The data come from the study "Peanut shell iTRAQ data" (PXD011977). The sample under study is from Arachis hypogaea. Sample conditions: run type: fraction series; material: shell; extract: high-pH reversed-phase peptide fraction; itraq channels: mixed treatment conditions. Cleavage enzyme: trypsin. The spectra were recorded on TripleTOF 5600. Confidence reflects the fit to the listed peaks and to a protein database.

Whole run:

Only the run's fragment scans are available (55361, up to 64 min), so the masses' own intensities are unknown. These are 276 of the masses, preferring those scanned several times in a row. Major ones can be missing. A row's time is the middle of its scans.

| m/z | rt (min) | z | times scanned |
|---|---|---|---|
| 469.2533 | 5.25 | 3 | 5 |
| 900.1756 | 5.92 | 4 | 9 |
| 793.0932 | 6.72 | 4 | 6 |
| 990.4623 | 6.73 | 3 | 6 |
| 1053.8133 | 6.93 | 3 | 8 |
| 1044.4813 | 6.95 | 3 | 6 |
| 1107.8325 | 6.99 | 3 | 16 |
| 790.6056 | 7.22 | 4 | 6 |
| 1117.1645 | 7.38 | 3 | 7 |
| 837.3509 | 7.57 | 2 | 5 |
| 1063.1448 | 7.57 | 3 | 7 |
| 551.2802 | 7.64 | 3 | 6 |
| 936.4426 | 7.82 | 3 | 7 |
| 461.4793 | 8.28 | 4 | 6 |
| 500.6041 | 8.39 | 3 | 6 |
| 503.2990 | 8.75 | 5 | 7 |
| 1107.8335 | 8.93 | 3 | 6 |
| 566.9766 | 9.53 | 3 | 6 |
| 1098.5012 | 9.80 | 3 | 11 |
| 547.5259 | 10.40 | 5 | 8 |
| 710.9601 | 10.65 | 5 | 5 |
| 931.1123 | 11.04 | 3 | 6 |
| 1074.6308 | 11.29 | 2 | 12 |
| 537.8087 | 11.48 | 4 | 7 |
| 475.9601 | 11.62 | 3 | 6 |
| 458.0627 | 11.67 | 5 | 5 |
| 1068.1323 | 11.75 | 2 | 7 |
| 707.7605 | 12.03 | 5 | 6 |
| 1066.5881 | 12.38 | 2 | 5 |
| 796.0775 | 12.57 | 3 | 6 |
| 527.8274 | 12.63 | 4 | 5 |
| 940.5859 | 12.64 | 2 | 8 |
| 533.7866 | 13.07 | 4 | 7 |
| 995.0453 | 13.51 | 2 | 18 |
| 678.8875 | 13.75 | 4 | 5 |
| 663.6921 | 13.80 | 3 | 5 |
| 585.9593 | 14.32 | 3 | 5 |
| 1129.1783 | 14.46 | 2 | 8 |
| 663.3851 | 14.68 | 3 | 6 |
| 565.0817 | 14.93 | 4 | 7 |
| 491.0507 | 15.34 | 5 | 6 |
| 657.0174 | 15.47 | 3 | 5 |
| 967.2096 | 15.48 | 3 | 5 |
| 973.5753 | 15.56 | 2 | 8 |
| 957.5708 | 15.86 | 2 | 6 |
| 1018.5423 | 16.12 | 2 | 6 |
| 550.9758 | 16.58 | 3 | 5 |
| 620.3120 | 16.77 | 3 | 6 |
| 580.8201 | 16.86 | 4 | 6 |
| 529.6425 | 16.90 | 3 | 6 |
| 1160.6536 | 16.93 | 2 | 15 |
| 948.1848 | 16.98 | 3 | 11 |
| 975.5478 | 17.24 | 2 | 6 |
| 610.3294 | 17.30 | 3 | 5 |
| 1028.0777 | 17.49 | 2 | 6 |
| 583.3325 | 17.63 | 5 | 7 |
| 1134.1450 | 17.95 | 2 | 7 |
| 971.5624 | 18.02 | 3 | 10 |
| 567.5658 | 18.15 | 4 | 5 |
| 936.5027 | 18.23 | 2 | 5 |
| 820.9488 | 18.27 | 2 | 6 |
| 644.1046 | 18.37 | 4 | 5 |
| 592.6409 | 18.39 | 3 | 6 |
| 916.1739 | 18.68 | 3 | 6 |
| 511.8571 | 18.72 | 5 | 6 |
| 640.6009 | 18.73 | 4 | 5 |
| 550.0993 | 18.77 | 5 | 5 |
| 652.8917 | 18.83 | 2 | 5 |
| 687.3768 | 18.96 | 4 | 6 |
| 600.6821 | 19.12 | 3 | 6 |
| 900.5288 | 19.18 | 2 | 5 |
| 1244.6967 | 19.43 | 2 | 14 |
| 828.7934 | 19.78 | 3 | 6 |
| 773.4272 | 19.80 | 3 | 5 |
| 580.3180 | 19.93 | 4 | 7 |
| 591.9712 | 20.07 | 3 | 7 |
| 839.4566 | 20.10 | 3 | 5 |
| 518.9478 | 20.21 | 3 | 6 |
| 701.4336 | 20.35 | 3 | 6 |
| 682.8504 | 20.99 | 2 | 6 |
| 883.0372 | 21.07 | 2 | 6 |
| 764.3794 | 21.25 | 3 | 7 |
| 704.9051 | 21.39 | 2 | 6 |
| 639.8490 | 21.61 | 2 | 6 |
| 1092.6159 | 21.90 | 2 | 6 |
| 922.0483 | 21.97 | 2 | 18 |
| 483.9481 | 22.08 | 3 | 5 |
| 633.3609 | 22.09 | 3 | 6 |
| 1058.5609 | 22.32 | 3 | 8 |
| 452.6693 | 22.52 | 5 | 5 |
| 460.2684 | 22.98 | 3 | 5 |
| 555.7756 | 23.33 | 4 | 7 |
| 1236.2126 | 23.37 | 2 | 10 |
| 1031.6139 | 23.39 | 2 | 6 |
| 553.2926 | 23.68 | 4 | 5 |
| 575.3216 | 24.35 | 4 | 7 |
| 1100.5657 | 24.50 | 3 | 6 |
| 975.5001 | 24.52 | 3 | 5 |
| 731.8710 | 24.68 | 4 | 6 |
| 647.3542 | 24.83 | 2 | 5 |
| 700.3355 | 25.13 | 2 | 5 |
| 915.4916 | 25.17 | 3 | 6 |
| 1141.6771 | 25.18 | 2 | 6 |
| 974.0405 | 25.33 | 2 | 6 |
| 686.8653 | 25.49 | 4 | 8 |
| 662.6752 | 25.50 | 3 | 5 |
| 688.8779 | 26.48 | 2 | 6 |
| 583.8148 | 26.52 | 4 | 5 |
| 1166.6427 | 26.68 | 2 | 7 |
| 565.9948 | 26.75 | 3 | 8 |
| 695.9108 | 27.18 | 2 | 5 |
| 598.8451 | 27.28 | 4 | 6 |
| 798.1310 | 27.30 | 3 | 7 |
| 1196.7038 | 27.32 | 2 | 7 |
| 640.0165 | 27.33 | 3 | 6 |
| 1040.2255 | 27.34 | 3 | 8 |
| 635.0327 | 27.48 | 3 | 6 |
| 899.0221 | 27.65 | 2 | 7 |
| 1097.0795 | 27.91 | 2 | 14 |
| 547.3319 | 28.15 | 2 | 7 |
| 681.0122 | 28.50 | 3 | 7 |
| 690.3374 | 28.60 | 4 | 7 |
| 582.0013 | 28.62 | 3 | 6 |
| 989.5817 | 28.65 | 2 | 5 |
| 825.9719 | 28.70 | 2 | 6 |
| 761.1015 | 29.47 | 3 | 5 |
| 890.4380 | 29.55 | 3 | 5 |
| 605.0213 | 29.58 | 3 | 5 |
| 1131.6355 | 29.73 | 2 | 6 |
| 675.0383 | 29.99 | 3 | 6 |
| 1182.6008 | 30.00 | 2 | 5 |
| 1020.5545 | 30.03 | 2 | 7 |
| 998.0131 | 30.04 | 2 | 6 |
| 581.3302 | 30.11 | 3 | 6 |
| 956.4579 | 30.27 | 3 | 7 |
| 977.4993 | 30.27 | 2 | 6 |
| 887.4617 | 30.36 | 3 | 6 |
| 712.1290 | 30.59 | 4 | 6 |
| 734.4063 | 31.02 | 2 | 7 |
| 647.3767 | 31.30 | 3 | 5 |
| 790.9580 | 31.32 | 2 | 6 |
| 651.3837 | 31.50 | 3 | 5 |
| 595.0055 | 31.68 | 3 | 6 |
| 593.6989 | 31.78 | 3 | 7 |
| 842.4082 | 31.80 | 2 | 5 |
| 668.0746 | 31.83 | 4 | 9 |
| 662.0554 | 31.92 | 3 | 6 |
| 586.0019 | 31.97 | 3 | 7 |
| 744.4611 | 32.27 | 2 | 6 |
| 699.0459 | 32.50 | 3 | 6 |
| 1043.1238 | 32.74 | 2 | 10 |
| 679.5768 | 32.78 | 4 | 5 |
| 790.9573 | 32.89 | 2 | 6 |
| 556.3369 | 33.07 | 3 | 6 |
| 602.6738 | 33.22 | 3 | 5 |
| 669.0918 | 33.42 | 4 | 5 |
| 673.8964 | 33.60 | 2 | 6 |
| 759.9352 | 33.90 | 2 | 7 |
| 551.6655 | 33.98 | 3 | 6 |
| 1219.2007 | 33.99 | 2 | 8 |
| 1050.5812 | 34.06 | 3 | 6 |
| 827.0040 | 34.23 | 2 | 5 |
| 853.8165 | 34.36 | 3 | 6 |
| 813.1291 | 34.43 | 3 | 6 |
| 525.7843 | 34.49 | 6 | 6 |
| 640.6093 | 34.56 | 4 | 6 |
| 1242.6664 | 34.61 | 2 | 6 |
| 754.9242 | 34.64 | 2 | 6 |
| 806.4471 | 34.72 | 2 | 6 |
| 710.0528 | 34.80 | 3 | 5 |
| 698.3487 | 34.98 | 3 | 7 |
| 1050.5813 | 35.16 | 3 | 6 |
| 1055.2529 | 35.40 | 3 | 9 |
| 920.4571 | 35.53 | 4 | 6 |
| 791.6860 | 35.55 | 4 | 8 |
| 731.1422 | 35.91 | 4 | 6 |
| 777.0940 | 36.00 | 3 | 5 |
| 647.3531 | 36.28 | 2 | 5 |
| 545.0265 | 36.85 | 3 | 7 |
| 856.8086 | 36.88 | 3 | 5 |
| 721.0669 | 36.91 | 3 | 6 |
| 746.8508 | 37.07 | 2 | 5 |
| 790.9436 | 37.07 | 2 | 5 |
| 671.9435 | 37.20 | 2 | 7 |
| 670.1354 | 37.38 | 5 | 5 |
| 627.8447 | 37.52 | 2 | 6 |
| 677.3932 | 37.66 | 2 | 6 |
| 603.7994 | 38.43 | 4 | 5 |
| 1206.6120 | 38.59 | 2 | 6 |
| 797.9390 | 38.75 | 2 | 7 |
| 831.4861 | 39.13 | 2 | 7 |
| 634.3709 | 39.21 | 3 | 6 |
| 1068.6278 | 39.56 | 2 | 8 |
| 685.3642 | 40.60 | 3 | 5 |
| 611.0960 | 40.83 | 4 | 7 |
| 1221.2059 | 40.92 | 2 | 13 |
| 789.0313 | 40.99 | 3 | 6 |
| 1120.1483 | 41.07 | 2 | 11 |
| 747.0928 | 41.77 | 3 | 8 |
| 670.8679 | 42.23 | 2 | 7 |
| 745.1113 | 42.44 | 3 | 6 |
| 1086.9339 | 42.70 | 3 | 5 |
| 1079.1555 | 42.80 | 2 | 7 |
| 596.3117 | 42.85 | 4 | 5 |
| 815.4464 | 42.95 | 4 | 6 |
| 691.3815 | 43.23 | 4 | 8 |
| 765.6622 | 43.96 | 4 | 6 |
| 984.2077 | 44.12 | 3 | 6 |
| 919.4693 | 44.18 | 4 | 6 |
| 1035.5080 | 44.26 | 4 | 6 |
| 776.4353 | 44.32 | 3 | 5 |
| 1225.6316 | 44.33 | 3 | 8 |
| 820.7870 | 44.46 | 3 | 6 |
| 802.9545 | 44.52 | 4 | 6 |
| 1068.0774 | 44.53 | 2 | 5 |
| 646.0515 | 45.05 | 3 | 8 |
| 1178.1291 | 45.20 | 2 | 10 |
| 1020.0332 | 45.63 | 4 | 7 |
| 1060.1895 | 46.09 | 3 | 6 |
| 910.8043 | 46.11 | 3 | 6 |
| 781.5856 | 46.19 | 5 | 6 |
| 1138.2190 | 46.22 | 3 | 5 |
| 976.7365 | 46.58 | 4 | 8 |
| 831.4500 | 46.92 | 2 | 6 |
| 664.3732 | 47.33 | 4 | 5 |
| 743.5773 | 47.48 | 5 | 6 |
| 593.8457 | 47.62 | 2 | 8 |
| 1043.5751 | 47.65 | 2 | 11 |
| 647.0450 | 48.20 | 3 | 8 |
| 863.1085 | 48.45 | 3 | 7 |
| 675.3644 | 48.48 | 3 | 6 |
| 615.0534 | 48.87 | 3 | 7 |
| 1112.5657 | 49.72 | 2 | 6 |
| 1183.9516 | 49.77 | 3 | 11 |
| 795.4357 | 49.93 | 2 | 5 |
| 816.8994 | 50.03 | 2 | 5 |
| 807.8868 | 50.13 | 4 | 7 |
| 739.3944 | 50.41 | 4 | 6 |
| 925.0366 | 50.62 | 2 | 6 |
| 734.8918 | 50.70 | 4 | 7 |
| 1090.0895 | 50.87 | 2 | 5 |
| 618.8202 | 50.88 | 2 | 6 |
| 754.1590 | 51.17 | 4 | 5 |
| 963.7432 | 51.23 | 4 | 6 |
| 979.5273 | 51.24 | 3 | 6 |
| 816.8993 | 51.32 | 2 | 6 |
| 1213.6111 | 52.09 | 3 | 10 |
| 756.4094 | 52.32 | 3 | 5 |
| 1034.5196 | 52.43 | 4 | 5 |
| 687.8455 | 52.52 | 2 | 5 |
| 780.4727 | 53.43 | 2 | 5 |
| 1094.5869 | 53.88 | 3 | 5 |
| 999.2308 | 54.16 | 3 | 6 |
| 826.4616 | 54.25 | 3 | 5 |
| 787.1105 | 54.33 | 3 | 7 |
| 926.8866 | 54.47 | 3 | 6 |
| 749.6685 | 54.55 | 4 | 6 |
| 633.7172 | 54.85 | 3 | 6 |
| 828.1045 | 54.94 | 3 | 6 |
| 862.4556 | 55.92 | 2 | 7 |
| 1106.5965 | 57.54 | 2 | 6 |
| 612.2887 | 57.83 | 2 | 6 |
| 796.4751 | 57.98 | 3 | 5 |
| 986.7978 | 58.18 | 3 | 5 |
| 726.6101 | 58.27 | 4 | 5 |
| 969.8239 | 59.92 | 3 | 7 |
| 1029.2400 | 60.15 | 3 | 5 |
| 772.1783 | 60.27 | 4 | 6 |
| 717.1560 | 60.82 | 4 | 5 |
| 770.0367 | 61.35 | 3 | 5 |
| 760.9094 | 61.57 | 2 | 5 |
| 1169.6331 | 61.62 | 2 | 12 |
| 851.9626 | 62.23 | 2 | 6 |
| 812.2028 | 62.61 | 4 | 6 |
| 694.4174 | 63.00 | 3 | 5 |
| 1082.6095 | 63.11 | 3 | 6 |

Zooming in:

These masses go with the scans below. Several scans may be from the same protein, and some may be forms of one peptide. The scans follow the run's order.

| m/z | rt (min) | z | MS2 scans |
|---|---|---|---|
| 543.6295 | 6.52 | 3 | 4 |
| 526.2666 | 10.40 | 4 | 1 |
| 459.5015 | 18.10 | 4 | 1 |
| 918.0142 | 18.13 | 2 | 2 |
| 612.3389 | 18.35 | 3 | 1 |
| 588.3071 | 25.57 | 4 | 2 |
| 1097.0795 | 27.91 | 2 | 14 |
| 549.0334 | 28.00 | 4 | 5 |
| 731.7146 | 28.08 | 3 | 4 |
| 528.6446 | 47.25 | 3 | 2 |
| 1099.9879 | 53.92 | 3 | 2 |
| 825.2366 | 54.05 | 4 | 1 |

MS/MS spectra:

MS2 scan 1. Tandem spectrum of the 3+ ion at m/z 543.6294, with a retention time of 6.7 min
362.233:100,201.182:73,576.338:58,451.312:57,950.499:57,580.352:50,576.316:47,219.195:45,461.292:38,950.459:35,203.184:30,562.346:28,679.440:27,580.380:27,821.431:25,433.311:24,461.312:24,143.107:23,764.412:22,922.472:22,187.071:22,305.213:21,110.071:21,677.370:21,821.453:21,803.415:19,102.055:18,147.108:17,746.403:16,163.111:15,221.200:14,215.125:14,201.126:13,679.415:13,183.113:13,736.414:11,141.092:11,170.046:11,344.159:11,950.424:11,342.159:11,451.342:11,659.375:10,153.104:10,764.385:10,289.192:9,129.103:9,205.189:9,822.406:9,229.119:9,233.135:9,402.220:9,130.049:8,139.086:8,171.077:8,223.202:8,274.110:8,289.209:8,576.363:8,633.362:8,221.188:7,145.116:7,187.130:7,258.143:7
Leading candidate: [iTRAQ8plex]-GVDTSGEVEK[iTRAQ8plex] 0.99
Interpreted peaks:
102.055: Imm-E
305.213: cleaved tag
362.233: b1
433.311: a2
451.312: y1
562.346: y2-H2O
576.338: b3
580.352: y2
659.375: b4-H2O
677.370: b4
679.440: y3
736.414: a5
746.403: b5-H2O
764.412: b5
803.415: b6-H2O
821.431: b6
922.472: a7
950.459: b7

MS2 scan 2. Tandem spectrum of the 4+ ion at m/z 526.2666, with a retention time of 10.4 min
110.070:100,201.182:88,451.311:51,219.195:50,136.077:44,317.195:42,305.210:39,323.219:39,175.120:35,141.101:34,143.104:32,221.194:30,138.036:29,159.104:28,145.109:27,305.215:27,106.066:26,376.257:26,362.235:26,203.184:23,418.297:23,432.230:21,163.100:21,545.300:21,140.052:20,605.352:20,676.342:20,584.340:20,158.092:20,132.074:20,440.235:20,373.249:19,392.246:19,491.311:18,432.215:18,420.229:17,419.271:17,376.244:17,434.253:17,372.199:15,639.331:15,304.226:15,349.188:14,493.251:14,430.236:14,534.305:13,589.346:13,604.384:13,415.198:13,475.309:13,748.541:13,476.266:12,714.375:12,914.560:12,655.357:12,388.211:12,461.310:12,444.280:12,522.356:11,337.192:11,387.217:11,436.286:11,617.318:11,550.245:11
Leading candidate: [iTRAQ8plex]-AHAASHVTDTMMLN[Deamidated]AAR 0.98
Interpreted peaks:
110.070: Imm-H
158.092: y1-NH3
175.120: y1
305.210: cleaved tag
317.195: y3
376.244: b1
415.198: y4-NH3
432.215: y4
440.235: b6²⁺
545.300: y5
584.340: b3
639.331: b10-H2O²⁺
676.342: y6

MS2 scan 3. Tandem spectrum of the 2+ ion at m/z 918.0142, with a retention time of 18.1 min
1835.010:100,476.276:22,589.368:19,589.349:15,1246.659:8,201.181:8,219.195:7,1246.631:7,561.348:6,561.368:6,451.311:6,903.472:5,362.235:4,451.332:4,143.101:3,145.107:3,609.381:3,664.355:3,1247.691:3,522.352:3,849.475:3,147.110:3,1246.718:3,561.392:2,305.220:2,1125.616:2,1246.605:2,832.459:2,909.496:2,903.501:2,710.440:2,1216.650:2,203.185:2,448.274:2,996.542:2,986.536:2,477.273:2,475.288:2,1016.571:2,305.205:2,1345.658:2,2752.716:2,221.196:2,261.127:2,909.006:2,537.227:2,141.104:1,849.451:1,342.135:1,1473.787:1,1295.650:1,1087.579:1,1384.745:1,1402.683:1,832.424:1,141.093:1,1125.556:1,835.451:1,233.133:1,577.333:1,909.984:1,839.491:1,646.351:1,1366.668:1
Leading candidate: [iTRAQ8plex]-GNIPYFETSAK[iTRAQ8plex] 0.50; [iTRAQ8plex]-GNLPYFETSAK[iTRAQ8plex] 0.50
Interpreted peaks under the best match:
362.235: b1
448.274: a2
451.311: y1
476.276: b2
522.352: y2
561.368: a3
589.368: b3
609.381: y3
710.440: y4
832.459: b5-NH3
839.491: y5
849.475: b5
909.006: prec-H2O²⁺
909.496: prec-NH3²⁺
986.536: y6
996.542: b6
1246.659: y8
1295.650: b9-H2O
1366.668: b10-H2O
1473.787: y10
1835.010: prec

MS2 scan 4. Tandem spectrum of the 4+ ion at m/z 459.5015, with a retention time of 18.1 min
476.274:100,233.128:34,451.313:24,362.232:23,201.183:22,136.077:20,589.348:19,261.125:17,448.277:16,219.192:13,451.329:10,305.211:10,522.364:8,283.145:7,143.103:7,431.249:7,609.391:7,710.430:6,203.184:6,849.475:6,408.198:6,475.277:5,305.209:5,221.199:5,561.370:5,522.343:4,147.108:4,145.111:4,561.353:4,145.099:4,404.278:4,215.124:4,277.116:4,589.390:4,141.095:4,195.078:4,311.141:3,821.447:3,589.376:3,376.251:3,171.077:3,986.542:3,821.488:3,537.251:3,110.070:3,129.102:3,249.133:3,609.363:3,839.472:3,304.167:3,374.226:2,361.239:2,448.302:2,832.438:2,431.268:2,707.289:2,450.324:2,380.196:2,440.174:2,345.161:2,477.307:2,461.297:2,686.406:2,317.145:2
Leading candidate: [iTRAQ8plex]-GNIPYFETSAK[iTRAQ8plex] 0.50; [iTRAQ8plex]-GNLPYFETSAK[iTRAQ8plex] 0.50
Interpreted peaks under the best match:
136.077: Imm-Y
277.116: int(FE)
305.211: cleaved tag
362.232: b1
448.277: a2
451.313: y1
476.274: b2
561.370: a3
589.348: b3
609.391: y3
686.406: b4
710.430: y4
832.438: b5-NH3
839.472: y5
849.475: b5
986.542: y6

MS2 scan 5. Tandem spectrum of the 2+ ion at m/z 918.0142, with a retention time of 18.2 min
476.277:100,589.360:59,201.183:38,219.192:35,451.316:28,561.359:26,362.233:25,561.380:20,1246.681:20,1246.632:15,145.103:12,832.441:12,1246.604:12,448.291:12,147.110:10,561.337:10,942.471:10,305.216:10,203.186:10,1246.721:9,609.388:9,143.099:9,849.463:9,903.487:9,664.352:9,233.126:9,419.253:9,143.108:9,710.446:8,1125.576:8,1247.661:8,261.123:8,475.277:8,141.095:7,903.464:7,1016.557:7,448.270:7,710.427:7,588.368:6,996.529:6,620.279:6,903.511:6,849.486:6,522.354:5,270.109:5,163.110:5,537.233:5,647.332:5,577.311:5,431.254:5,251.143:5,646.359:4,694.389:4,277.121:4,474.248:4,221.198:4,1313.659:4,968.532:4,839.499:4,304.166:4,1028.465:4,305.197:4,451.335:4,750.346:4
Leading candidate: [iTRAQ8plex]-GNIPYFETSAK[iTRAQ8plex] 0.50; [iTRAQ8plex]-GNLPYFETSAK[iTRAQ8plex] 0.50
Interpreted peaks under the best match:
233.126: int(PY-CO)
261.123: int(PY)
362.233: b1
448.291: a2
451.316: y1
476.277: b2
522.354: y2
537.233: int(PYFE)
561.359: a3
589.360: b3
609.388: y3
710.427: y4
832.441: b5-NH3
849.486: b5
968.532: y6-H2O
996.529: b6
1125.576: b7
1246.681: y8
1313.659: b9

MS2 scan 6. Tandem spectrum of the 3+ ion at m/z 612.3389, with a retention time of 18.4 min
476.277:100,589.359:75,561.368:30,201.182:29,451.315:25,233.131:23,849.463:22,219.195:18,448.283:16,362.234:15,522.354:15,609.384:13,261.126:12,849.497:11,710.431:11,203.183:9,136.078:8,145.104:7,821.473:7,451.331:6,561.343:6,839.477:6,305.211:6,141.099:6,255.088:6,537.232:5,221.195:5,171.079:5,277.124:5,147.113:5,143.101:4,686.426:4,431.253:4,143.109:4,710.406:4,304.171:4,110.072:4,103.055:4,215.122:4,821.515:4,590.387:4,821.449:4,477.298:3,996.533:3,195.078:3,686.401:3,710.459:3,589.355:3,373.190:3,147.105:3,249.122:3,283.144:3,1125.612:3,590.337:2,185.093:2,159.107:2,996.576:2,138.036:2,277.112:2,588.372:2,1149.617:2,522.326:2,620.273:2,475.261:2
Leading candidate: [iTRAQ8plex]-GNIPYFETSAK[iTRAQ8plex] 0.50; [iTRAQ8plex]-GNLPYFETSAK[iTRAQ8plex] 0.50
Interpreted peaks under the best match:
136.078: Imm-Y
305.211: cleaved tag
362.234: b1
448.283: a2
451.315: y1
476.277: b2
522.354: y2
537.232: int(PYFE)
561.368: a3
589.359: b3
609.384: y3
710.431: y4
821.473: y5-H2O
839.477: y5
849.463: b5
996.533: b6
1149.617: y7

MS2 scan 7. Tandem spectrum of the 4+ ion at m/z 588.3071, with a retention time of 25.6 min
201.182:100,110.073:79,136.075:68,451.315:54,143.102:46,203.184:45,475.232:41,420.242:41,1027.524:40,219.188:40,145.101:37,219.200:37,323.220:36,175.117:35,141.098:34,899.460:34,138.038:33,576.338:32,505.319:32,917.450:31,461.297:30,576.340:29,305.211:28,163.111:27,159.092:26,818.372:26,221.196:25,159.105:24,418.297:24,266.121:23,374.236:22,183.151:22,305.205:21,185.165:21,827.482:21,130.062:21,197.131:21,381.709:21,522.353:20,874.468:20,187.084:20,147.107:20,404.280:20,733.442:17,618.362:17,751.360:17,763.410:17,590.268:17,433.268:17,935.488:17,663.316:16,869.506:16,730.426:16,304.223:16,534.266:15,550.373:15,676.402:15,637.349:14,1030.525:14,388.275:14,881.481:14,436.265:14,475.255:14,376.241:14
Leading candidate: [iTRAQ8plex]-RN[Deamidated]AN[Deamidated]HQPPVLVDLDWNR 0.65; [iTRAQ8plex]-R[Deamidated]NAN[Deamidated]HQPPVLVDLDWNR 0.30
Interpreted peaks under the best match:
110.073: Imm-H
159.092: Imm-W
175.117: y1
305.211: cleaved tag
381.709: b4²⁺
475.232: y3
576.340: b2
590.268: y4
818.372: y6
899.460: b5
917.450: y7
1027.524: b6
1030.525: y8

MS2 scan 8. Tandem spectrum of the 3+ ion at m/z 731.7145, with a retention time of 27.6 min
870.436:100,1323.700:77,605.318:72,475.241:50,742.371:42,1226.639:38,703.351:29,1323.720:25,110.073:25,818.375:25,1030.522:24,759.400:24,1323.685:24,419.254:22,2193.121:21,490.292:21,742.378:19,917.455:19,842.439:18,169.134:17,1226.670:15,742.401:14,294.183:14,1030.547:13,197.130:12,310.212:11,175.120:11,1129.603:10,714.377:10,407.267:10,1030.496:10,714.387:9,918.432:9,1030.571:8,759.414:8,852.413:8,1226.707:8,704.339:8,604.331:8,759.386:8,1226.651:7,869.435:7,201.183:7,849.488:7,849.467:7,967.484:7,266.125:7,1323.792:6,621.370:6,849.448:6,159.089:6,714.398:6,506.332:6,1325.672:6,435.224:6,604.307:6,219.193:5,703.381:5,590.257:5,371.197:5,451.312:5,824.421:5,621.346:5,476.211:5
Leading candidate: [iTRAQ8plex]-NAN[Deamidated]HQPPVLVDLDWNR 0.99
Interpreted peaks:
110.073: Imm-H
159.089: Imm-W
169.134: int(PV-CO)
175.120: y1
197.130: int(PV)
266.125: int(HQ)
294.183: int(PPV)
310.212: int(PVL)
407.267: int(PPVL)
419.254: b1
475.241: y3
490.292: b2
506.332: int(PPVLV)
605.318: b3
703.351: y5
714.387: a4
742.378: b4
818.375: y6
842.439: a5
870.436: b5
917.455: y7
967.484: b6
1030.522: y8
1129.603: y9
1226.651: y10
1323.700: y11
2193.121: prec

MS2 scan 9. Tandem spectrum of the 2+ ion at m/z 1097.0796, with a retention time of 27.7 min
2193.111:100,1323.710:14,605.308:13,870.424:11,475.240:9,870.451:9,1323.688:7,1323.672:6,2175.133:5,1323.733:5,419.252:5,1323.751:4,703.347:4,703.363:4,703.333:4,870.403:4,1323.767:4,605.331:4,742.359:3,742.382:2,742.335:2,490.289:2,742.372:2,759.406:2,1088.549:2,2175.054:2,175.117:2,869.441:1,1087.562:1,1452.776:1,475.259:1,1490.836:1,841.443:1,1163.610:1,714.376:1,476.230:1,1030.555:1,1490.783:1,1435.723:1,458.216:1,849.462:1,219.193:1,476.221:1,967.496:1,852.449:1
The same neutral mass as scan 8, in a different charge state and at about the same time. Recurring here: that scan's b3, b4, b5, b6, y1, y3, y5 and y11.
Leading candidate: [iTRAQ8plex]-NAN[Deamidated]HQPPVLVDLDWNR 0.99
Interpreted peaks:
175.117: y1
419.252: b1
458.216: y3-NH3
475.240: y3
490.289: b2
605.308: y10-NH3²⁺
605.331: b3
703.347: y5
742.382: b4
870.424: b5
967.496: b6
1088.549: prec-NH3²⁺
1163.610: b8
1323.710: y11
1490.783: b11

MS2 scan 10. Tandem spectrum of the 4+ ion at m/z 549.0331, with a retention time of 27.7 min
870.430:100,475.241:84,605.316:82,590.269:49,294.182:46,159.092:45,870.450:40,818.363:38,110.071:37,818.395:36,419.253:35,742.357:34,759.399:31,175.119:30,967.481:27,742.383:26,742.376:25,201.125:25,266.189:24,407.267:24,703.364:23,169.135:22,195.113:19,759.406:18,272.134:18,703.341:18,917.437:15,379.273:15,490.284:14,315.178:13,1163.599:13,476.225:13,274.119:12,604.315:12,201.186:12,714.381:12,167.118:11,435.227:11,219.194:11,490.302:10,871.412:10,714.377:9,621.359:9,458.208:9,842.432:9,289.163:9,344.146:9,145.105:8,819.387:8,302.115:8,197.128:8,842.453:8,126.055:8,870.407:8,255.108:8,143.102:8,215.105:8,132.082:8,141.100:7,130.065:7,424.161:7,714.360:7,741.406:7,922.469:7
Same neutral mass as scan 8, in a different charge state and at about the same time. Recurring here: scan 8's b4, b5, b6, y1, y3, y5, y6 and y7.
Leading candidate: [iTRAQ8plex]-NAN[Deamidated]HQPPVLVDLDWNR 0.99
Interpreted peaks:
110.071: Imm-H
159.092: Imm-W
167.118: int(PP-CO)
175.119: y1
195.113: int(PP)
197.128: int(PV)
272.134: y2-NH3
289.163: y2
344.146: int(DLD)
419.253: b1
458.208: y3-NH3
475.241: y3
490.284: b2
590.269: y4
605.316: b3
621.359: int(PPVLVD)
703.341: y5
714.377: a4
742.376: b4
818.363: y6
842.432: a5
870.430: b5
917.437: y7
967.481: b6
1163.599: b8

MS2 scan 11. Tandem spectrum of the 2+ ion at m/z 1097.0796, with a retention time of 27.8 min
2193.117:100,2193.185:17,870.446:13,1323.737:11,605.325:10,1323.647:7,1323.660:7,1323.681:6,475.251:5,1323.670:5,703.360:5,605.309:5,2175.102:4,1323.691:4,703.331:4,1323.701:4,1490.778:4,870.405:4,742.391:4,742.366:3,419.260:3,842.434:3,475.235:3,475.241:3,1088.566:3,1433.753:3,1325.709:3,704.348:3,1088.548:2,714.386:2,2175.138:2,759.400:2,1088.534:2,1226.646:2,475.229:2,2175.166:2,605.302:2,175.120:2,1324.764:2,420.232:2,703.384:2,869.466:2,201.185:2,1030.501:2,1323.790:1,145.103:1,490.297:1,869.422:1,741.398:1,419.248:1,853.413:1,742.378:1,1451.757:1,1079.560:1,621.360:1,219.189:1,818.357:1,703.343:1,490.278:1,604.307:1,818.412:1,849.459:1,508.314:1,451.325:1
The same precursor as scan 9 and at about the same time. Recurring here: scan 9's b2, b3, b4, b11, y1, y3, y5 and y11.
Leading candidate: [iTRAQ8plex]-NAN[Deamidated]HQPPVLVDLDWNR 0.98
Interpreted peaks:
175.120: y1
419.260: b1
475.241: y3
490.297: b2
605.309: y10-NH3²⁺
605.325: b3
621.360: int(PPVLVD)
703.360: y5
714.386: a4
742.378: b4
853.413: b5-NH3
870.446: b5
1088.566: prec-NH3²⁺
1226.646: y10
1323.701: y11
1433.753: y12-H2O
1451.757: y12
1490.778: b11

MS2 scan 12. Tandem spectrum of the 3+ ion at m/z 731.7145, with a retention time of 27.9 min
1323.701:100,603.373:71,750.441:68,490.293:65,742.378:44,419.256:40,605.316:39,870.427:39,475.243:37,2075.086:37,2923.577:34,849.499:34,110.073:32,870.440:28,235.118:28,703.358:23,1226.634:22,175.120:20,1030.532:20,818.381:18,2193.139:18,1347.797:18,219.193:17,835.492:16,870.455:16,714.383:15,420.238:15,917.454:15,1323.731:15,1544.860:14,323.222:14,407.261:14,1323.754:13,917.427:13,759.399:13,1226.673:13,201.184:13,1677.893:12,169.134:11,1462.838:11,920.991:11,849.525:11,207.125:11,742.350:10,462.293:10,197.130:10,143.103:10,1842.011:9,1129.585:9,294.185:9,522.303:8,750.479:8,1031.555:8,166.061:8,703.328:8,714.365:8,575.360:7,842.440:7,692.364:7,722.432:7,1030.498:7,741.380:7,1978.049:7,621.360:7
The same precursor as scan 8 and at about the same time. Shared peaks include scan 8's y3, y5, y6, y7, y8, y9, y10 and y11.
Leading candidate: [iTRAQ8plex]-NAN[Deamidated]HQPPVLVDLDWNR 0.99
Interpreted peaks:
110.073: Imm-H
169.134: int(PV-CO)
175.120: y1
197.130: int(PV)
419.256: b1
462.293: a2
475.243: y3
490.293: b2
605.316: b3
621.360: int(PPVLVD)
703.358: y5
714.383: a4
742.378: b4
818.381: y6
842.440: a5
870.440: b5
917.454: y7
1030.532: y8
1129.585: y9
1226.634: y10
1323.701: y11
2193.139: prec

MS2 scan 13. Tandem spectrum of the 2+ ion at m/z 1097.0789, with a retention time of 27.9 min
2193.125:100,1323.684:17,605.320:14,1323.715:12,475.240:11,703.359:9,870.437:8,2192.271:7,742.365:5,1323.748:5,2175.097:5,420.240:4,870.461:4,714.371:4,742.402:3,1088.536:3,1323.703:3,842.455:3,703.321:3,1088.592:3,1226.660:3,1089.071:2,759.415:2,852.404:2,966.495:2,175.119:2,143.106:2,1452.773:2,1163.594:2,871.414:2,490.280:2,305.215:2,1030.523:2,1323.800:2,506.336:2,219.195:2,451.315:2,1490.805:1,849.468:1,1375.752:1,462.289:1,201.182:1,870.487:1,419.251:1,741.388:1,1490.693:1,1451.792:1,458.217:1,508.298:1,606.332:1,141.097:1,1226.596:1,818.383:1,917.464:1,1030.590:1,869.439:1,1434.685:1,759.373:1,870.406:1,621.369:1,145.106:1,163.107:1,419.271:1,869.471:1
Same precursor as scan 9 and at about the same time. A modification may sit on another residue here, which would move the fragments between the two sites. The peaks in common include that scan's b4, b5, b8, b11, y1, y3, y5 and y11.
Leading candidate: [iTRAQ8plex]-N[Deamidated]ANHQPPVLVDLDWNR 0.60; [iTRAQ8plex]-NAN[Deamidated]HQPPVLVDLDWNR 0.35
Interpreted peaks under the best match:
175.119: y1
305.215: cleaved tag
420.240: b1
458.217: y3-NH3
475.240: y3
506.336: int(PPVLV)
605.320: b3
703.359: y5
742.365: b4
818.383: y6
870.437: b5
917.464: y7
1030.523: y8
1163.594: b8
1226.660: y10
1323.703: y11
1375.752: b10
1451.792: y12
1490.805: b11
2193.125: prec

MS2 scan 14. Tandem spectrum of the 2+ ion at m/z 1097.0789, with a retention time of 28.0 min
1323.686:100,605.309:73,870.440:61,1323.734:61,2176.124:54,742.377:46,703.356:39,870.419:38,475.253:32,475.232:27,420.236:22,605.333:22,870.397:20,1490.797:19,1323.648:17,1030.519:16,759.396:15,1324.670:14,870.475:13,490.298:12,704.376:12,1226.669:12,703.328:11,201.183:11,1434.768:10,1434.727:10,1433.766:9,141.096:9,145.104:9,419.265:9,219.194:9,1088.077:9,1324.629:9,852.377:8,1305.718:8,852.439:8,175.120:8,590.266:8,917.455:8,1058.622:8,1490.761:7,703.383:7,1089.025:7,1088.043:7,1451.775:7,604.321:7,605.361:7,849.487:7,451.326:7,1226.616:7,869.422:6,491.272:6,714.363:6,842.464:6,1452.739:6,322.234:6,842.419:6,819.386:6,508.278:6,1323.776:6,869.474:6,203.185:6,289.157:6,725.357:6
The same precursor as scan 9 and at about the same time. A modification may sit on another residue here, which would move the fragments between the two sites. Shared peaks include that scan's b4, b5, b11, y1, y3, y5 and y11.
Leading candidate: [iTRAQ8plex]-N[Deamidated]ANHQPPVLVDLDWNR 0.98
Interpreted peaks:
175.120: y1
289.157: y2
420.236: b1
475.232: y3
491.272: b2
590.266: y4
605.309: b3
703.356: y5
725.357: b4-NH3
742.377: b4
852.439: b5-H2O
870.440: b5
917.455: y7
1030.519: y8
1088.077: prec-H2O²⁺
1226.669: y10
1305.718: y11-H2O
1323.686: y11
1433.766: y12-H2O
1434.727: y12-NH3
1434.768: y12-H2O M+1
1451.775: y12
1490.797: b11

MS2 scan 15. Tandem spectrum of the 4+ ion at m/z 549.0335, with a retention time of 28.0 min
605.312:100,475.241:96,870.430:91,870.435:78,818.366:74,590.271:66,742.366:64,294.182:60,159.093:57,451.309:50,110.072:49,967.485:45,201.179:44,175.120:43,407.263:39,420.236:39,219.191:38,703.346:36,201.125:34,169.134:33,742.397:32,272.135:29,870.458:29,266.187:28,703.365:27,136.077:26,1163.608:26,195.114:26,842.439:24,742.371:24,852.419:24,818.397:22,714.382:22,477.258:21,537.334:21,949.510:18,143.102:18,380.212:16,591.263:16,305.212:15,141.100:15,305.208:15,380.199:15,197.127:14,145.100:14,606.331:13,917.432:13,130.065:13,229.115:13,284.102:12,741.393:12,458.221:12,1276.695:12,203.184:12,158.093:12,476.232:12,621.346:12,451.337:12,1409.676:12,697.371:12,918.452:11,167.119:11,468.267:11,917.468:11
Same precursor as scan 10 and at about the same time. A modification may sit on another residue here, which would move the fragments between the two sites. The peaks in common include scan 10's b6, b8, y1, y3, y4, y5, y6 and y7.
Leading candidate: [iTRAQ8plex]-N[Deamidated]ANHQPPVLVDLDWNR 0.98
Interpreted peaks:
110.072: Imm-H
158.093: y1-NH3
159.093: Imm-W
169.134: int(PV-CO)
175.120: y1
197.127: int(PV)
229.115: int(DL)
272.135: y2-NH3
294.182: int(PPV)
305.212: cleaved tag
407.263: int(PPVL)
420.236: b1
458.221: y3-NH3
475.241: y3
590.271: y4
605.312: b3
703.346: y5
714.382: a4
742.371: b4
818.366: y6
842.439: a5
852.419: b5-H2O
870.435: b5
917.432: y7
967.485: b6
1163.608: b8
1276.695: b9

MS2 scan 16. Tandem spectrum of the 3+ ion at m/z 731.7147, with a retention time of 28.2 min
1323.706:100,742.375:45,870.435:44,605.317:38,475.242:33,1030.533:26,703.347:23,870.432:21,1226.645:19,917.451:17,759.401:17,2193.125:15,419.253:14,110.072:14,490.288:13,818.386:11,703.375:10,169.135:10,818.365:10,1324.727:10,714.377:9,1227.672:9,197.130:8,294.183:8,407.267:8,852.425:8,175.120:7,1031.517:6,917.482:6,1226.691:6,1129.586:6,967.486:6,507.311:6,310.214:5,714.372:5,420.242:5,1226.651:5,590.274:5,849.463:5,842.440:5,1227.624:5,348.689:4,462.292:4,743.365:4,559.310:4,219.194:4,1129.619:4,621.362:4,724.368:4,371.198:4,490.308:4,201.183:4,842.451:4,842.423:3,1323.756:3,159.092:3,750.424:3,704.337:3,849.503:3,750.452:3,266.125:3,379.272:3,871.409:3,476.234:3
Same precursor as scan 8. The peaks in common include that scan's y3, y5, y6, y7, y8, y9, y10 and y11.
Leading candidate: [iTRAQ8plex]-NAN[Deamidated]HQPPVLVDLDWNR 0.98
Interpreted peaks:
110.072: Imm-H
159.092: Imm-W
169.135: int(PV-CO)
175.120: y1
197.130: int(PV)
266.125: int(HQ)
310.214: int(PVL)
407.267: int(PPVL)
419.253: b1
462.292: a2
475.242: y3
490.288: b2
590.274: y4
605.317: b3
621.362: int(PPVLVD)
703.347: y5
714.377: a4
724.368: b4-H2O
742.375: b4
818.386: y6
842.440: a5
852.425: y14²⁺
870.435: b5
917.451: y7
967.486: b6
1030.533: y8
1129.586: y9
1226.651: y10
1323.706: y11
2193.125: prec

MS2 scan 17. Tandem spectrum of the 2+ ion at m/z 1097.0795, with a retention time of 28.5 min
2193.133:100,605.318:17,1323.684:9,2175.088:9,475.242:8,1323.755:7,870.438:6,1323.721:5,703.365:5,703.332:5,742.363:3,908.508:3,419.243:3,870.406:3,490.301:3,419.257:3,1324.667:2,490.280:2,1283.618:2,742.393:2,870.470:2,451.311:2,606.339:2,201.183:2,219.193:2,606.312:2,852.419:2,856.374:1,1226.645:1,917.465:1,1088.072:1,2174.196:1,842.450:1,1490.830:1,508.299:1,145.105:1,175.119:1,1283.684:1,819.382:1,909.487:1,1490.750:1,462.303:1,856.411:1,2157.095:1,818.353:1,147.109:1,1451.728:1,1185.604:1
Same precursor as scan 9. The peaks in common include scan 9's b1, b2, b3, b4, b5, y1, y3 and y11.
Leading candidate: [iTRAQ8plex]-NAN[Deamidated]HQPPVLVDLDWNR 0.98
Interpreted peaks:
175.119: y1
419.257: b1
462.303: a2
475.242: y3
490.301: b2
605.318: b3
703.365: y5
742.393: b4
842.450: a5
852.419: y14²⁺
870.438: b5
917.465: y7
1088.072: prec-H2O²⁺
1226.645: y10
1323.721: y11
2193.133: prec

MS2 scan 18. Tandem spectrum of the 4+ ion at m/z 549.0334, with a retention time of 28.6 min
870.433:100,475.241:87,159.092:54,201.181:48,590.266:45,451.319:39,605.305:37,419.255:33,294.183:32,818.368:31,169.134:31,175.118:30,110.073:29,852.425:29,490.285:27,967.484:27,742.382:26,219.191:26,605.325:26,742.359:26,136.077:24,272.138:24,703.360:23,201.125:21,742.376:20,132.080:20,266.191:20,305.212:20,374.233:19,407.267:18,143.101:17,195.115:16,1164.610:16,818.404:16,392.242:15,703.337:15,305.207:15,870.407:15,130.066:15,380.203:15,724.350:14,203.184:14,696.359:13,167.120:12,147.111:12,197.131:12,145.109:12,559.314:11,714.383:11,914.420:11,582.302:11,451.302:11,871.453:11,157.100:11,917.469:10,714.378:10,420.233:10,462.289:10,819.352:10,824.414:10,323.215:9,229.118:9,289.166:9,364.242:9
The same precursor as scan 15. A modification may sit on another residue here, which would move the fragments between the two sites. The peaks in common include that scan's b4, b5, b6, y1, y3, y4, y5 and y6.
Leading candidate: [iTRAQ8plex]-NAN[Deamidated]HQPPVLVDLDWNR 0.90; [iTRAQ8plex]-N[Deamidated]ANHQPPVLVDLDWNR 0.05
Interpreted peaks under the best match:
110.073: Imm-H
159.092: Imm-W
175.118: y1
229.118: int(DL)
272.138: y2-NH3
289.166: y2
294.183: int(PPV)
305.212: cleaved tag
407.267: int(PPVL)
419.255: b1
462.289: a2
475.241: y3
490.285: b2
582.302: b8²⁺
590.266: y4
605.325: b3
703.360: y5
714.383: a4
742.376: b4
818.368: y6
852.425: y14²⁺
870.433: b5
967.484: b6

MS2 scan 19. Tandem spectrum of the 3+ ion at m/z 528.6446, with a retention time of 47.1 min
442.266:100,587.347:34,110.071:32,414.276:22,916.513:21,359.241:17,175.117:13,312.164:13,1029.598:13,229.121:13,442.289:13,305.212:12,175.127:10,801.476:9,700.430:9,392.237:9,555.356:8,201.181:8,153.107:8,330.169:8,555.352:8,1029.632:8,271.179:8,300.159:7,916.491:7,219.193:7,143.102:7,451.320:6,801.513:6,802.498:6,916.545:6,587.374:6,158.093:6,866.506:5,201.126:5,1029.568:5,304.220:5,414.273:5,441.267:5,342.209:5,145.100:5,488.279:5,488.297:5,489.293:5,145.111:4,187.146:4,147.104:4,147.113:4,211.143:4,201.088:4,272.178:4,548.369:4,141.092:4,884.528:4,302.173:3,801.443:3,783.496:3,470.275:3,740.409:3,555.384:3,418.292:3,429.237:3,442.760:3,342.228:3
Leading candidate: [iTRAQ8plex]-HILDTIVEALR 0.99
Interpreted peaks:
110.071: Imm-H
158.093: y1-NH3
175.117: y1
201.088: int(EA)
271.179: y2-NH3
305.212: cleaved tag
342.209: y3-NH3
359.241: y3
392.237: b4²⁺
414.276: a1
429.237: int(DTIV)
442.266: b1
442.760: b5²⁺
470.275: y4-H2O
488.279: y4
555.356: b2
587.347: y5
700.430: y6
801.476: y7
866.506: b5-H2O
884.528: b5
916.513: y8
1029.598: y9

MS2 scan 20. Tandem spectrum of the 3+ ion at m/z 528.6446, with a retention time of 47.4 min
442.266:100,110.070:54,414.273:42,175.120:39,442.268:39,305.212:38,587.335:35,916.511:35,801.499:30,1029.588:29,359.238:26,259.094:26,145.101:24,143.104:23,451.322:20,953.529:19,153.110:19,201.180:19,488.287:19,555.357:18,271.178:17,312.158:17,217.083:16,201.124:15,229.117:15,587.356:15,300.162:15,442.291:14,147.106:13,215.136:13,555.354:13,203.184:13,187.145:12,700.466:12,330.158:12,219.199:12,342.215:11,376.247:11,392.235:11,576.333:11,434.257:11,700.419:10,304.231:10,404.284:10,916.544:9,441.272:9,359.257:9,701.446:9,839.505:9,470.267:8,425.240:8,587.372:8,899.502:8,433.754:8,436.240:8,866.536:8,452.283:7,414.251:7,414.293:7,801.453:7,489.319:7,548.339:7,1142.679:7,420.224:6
The same precursor as scan 19 and at about the same time. Recurring here: that scan's b2, b4²⁺, y1, y3, y4, y5, y8 and y9.
Leading candidate: [iTRAQ8plex]-HILDTIVEALR 0.99
Interpreted peaks:
110.070: Imm-H
175.120: y1
271.178: y2-NH3
305.212: cleaved tag
342.215: y3-NH3
359.238: y3
392.235: b4²⁺
414.273: a1
433.754: b5-H2O²⁺
442.268: b1
470.267: y4-H2O
488.287: y4
555.357: b2
587.356: y5
916.511: y8
1029.588: y9
1142.679: y10

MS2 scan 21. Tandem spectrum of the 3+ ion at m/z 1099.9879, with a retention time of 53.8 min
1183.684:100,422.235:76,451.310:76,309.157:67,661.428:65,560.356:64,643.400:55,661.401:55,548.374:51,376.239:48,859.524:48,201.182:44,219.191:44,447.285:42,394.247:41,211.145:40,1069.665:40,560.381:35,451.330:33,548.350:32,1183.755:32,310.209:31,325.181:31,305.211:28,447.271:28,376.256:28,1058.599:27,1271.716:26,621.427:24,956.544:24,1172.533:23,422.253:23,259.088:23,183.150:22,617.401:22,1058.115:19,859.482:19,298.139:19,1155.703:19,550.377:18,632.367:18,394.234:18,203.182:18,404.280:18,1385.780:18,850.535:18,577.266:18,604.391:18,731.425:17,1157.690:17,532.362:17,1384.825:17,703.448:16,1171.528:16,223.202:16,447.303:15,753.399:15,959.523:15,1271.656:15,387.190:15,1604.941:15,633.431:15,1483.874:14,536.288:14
Leading candidate: unidentified

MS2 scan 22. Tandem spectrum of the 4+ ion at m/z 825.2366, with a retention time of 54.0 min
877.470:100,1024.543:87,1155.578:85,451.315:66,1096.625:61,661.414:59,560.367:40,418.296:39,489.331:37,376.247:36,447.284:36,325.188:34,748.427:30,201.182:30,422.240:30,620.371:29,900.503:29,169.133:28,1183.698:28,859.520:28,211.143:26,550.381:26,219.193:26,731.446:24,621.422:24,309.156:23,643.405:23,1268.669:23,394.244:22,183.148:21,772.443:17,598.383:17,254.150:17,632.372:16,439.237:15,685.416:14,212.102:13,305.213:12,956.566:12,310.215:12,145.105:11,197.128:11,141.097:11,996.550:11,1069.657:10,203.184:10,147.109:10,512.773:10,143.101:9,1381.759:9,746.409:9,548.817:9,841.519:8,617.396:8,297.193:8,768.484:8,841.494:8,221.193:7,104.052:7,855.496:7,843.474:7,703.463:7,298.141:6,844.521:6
Leading candidate: [iTRAQ8plex]-AALTPTPLNPPNLPLVLNSITSFAVK[iTRAQ8plex] via the M+1 peak 0.50; [iTRAQ8plex]-AALTPTPLNPPNLPLVLN[Deamidated]SITSFAVK[iTRAQ8plex] 0.20; [iTRAQ8plex]-AALTPTPLNPPN[Deamidated]LPLVLNSITSFAVK[iTRAQ8plex] 0.15
Interpreted peaks under the best match:
305.213: cleaved tag
309.156: int(NPP)
325.188: int(PLN)
376.247: b1
422.240: int(PLNP)
447.284: b2
451.315: y1
550.381: y2
560.367: b3
621.422: y3
632.372: int(PPNLPL)
643.405: b4-H2O
661.414: b4
768.484: y4
841.494: b6-H2O
859.520: b6
956.566: b7
1069.657: b8
1183.698: b9

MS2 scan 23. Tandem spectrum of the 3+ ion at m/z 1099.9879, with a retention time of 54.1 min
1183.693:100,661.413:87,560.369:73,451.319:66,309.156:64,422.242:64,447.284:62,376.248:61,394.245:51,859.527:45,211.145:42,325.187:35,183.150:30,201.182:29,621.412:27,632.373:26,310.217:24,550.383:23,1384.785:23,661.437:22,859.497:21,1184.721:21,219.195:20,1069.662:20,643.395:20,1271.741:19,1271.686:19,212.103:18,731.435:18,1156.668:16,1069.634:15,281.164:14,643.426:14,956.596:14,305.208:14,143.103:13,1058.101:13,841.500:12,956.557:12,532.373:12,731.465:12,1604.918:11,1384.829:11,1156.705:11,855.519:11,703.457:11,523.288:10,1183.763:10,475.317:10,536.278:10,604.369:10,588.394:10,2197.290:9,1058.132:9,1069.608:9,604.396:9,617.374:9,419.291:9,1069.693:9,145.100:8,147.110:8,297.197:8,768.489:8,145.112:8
Leading candidate: [iTRAQ8plex]-AALTPTPLNPPNLPLVLN[Deamidated]SITSFAVK[iTRAQ8plex] 0.80; [iTRAQ8plex]-AALTPTPLNPPNLPLVLNSITSFAVK[iTRAQ8plex] via the M+1 peak 0.15
Interpreted peaks under the best match:
183.150: int(PL-CO)
211.145: int(PL)
212.103: int(NP)
309.156: int(NPP)
325.187: int(PLN)
376.248: b1
419.291: a2
447.284: b2
451.319: y1
523.288: int(PTPLN)
532.373: a3
550.383: y2
560.369: b3
604.396: y3-NH3
621.412: y3
632.373: int(PPNLPL)
643.395: b4-H2O
661.413: b4
768.489: y4
841.500: b6-H2O
855.519: y5
859.527: b6
956.557: b7
1058.132: y17²⁺
1069.662: b8
1156.705: y8
1183.693: b9
1271.686: y9
1384.785: y10
1604.918: b13

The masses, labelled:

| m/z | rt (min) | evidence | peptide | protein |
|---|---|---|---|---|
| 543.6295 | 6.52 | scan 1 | [iTRAQ8plex]-GVDTSGEVEK[iTRAQ8plex] | a variant or close relative of Tyrosinase copper-binding domain-containing protein (A0A445DRB1) |
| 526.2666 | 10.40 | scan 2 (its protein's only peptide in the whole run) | [iTRAQ8plex]-AHAASHVTDTMMLN[Deamidated]AAR | Asparagine synthetase [glutamine-hydrolyzing] (A0A445AMV9) (rests on one peptide) |
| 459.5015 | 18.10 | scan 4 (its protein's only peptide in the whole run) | [iTRAQ8plex]-GNIPYFETSAK[iTRAQ8plex] (I or L uncertain) | Ras-related protein Rab7 (A0A445CE48) (rests on one peptide) |
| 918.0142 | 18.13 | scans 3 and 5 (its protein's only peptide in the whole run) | [iTRAQ8plex]-GNIPYFETSAK[iTRAQ8plex] (I or L uncertain) | Ras-related protein Rab7 (A0A445CE48) (rests on one peptide) |
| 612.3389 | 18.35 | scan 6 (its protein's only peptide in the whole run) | [iTRAQ8plex]-GNIPYFETSAK[iTRAQ8plex] (I or L uncertain) | Ras-related protein Rab7 (A0A445CE48) (rests on one peptide) |
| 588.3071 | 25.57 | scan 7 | [iTRAQ8plex]-RN[Deamidated]AN[Deamidated]HQPPVLVDLDWNR (site uncertain) | Tyrosinase copper-binding domain-containing protein (A0A445DRB1) |
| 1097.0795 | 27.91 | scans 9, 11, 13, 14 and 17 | [iTRAQ8plex]-NAN[Deamidated]HQPPVLVDLDWNR | Tyrosinase copper-binding domain-containing protein (A0A445DRB1) |
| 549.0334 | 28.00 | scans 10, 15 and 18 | [iTRAQ8plex]-NAN[Deamidated]HQPPVLVDLDWNR | Tyrosinase copper-binding domain-containing protein (A0A445DRB1) |
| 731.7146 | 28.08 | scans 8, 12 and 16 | [iTRAQ8plex]-NAN[Deamidated]HQPPVLVDLDWNR | Tyrosinase copper-binding domain-containing protein (A0A445DRB1) |
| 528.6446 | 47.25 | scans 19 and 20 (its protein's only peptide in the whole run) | [iTRAQ8plex]-HILDTIVEALR | Alpha-mannosidase (A0A445B3J8) (rests on one peptide) |
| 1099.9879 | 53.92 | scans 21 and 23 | [iTRAQ8plex]-AALTPTPLNPPNLPLVLN[Deamidated]SITSFAVK[iTRAQ8plex] (uncertain) | a variant or close relative of Tyrosinase copper-binding domain-containing protein (A0A445DRB1) |
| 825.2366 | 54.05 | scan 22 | [iTRAQ8plex]-AALTPTPLNPPNLPLVLNSITSFAVK[iTRAQ8plex] via the M+1 peak (uncertain) | a variant or close relative of Tyrosinase copper-binding domain-containing protein (A0A445DRB1) |

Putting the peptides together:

- Scans 1, 7, 8, 9, 10, 11, 12, 13, 14, 15, 16, 17, 18, 22 and 23: 4 peptides of Tyrosinase copper-binding domain-containing protein (Ahy_A03g011642, A0A445DRB1) or of its close relatives.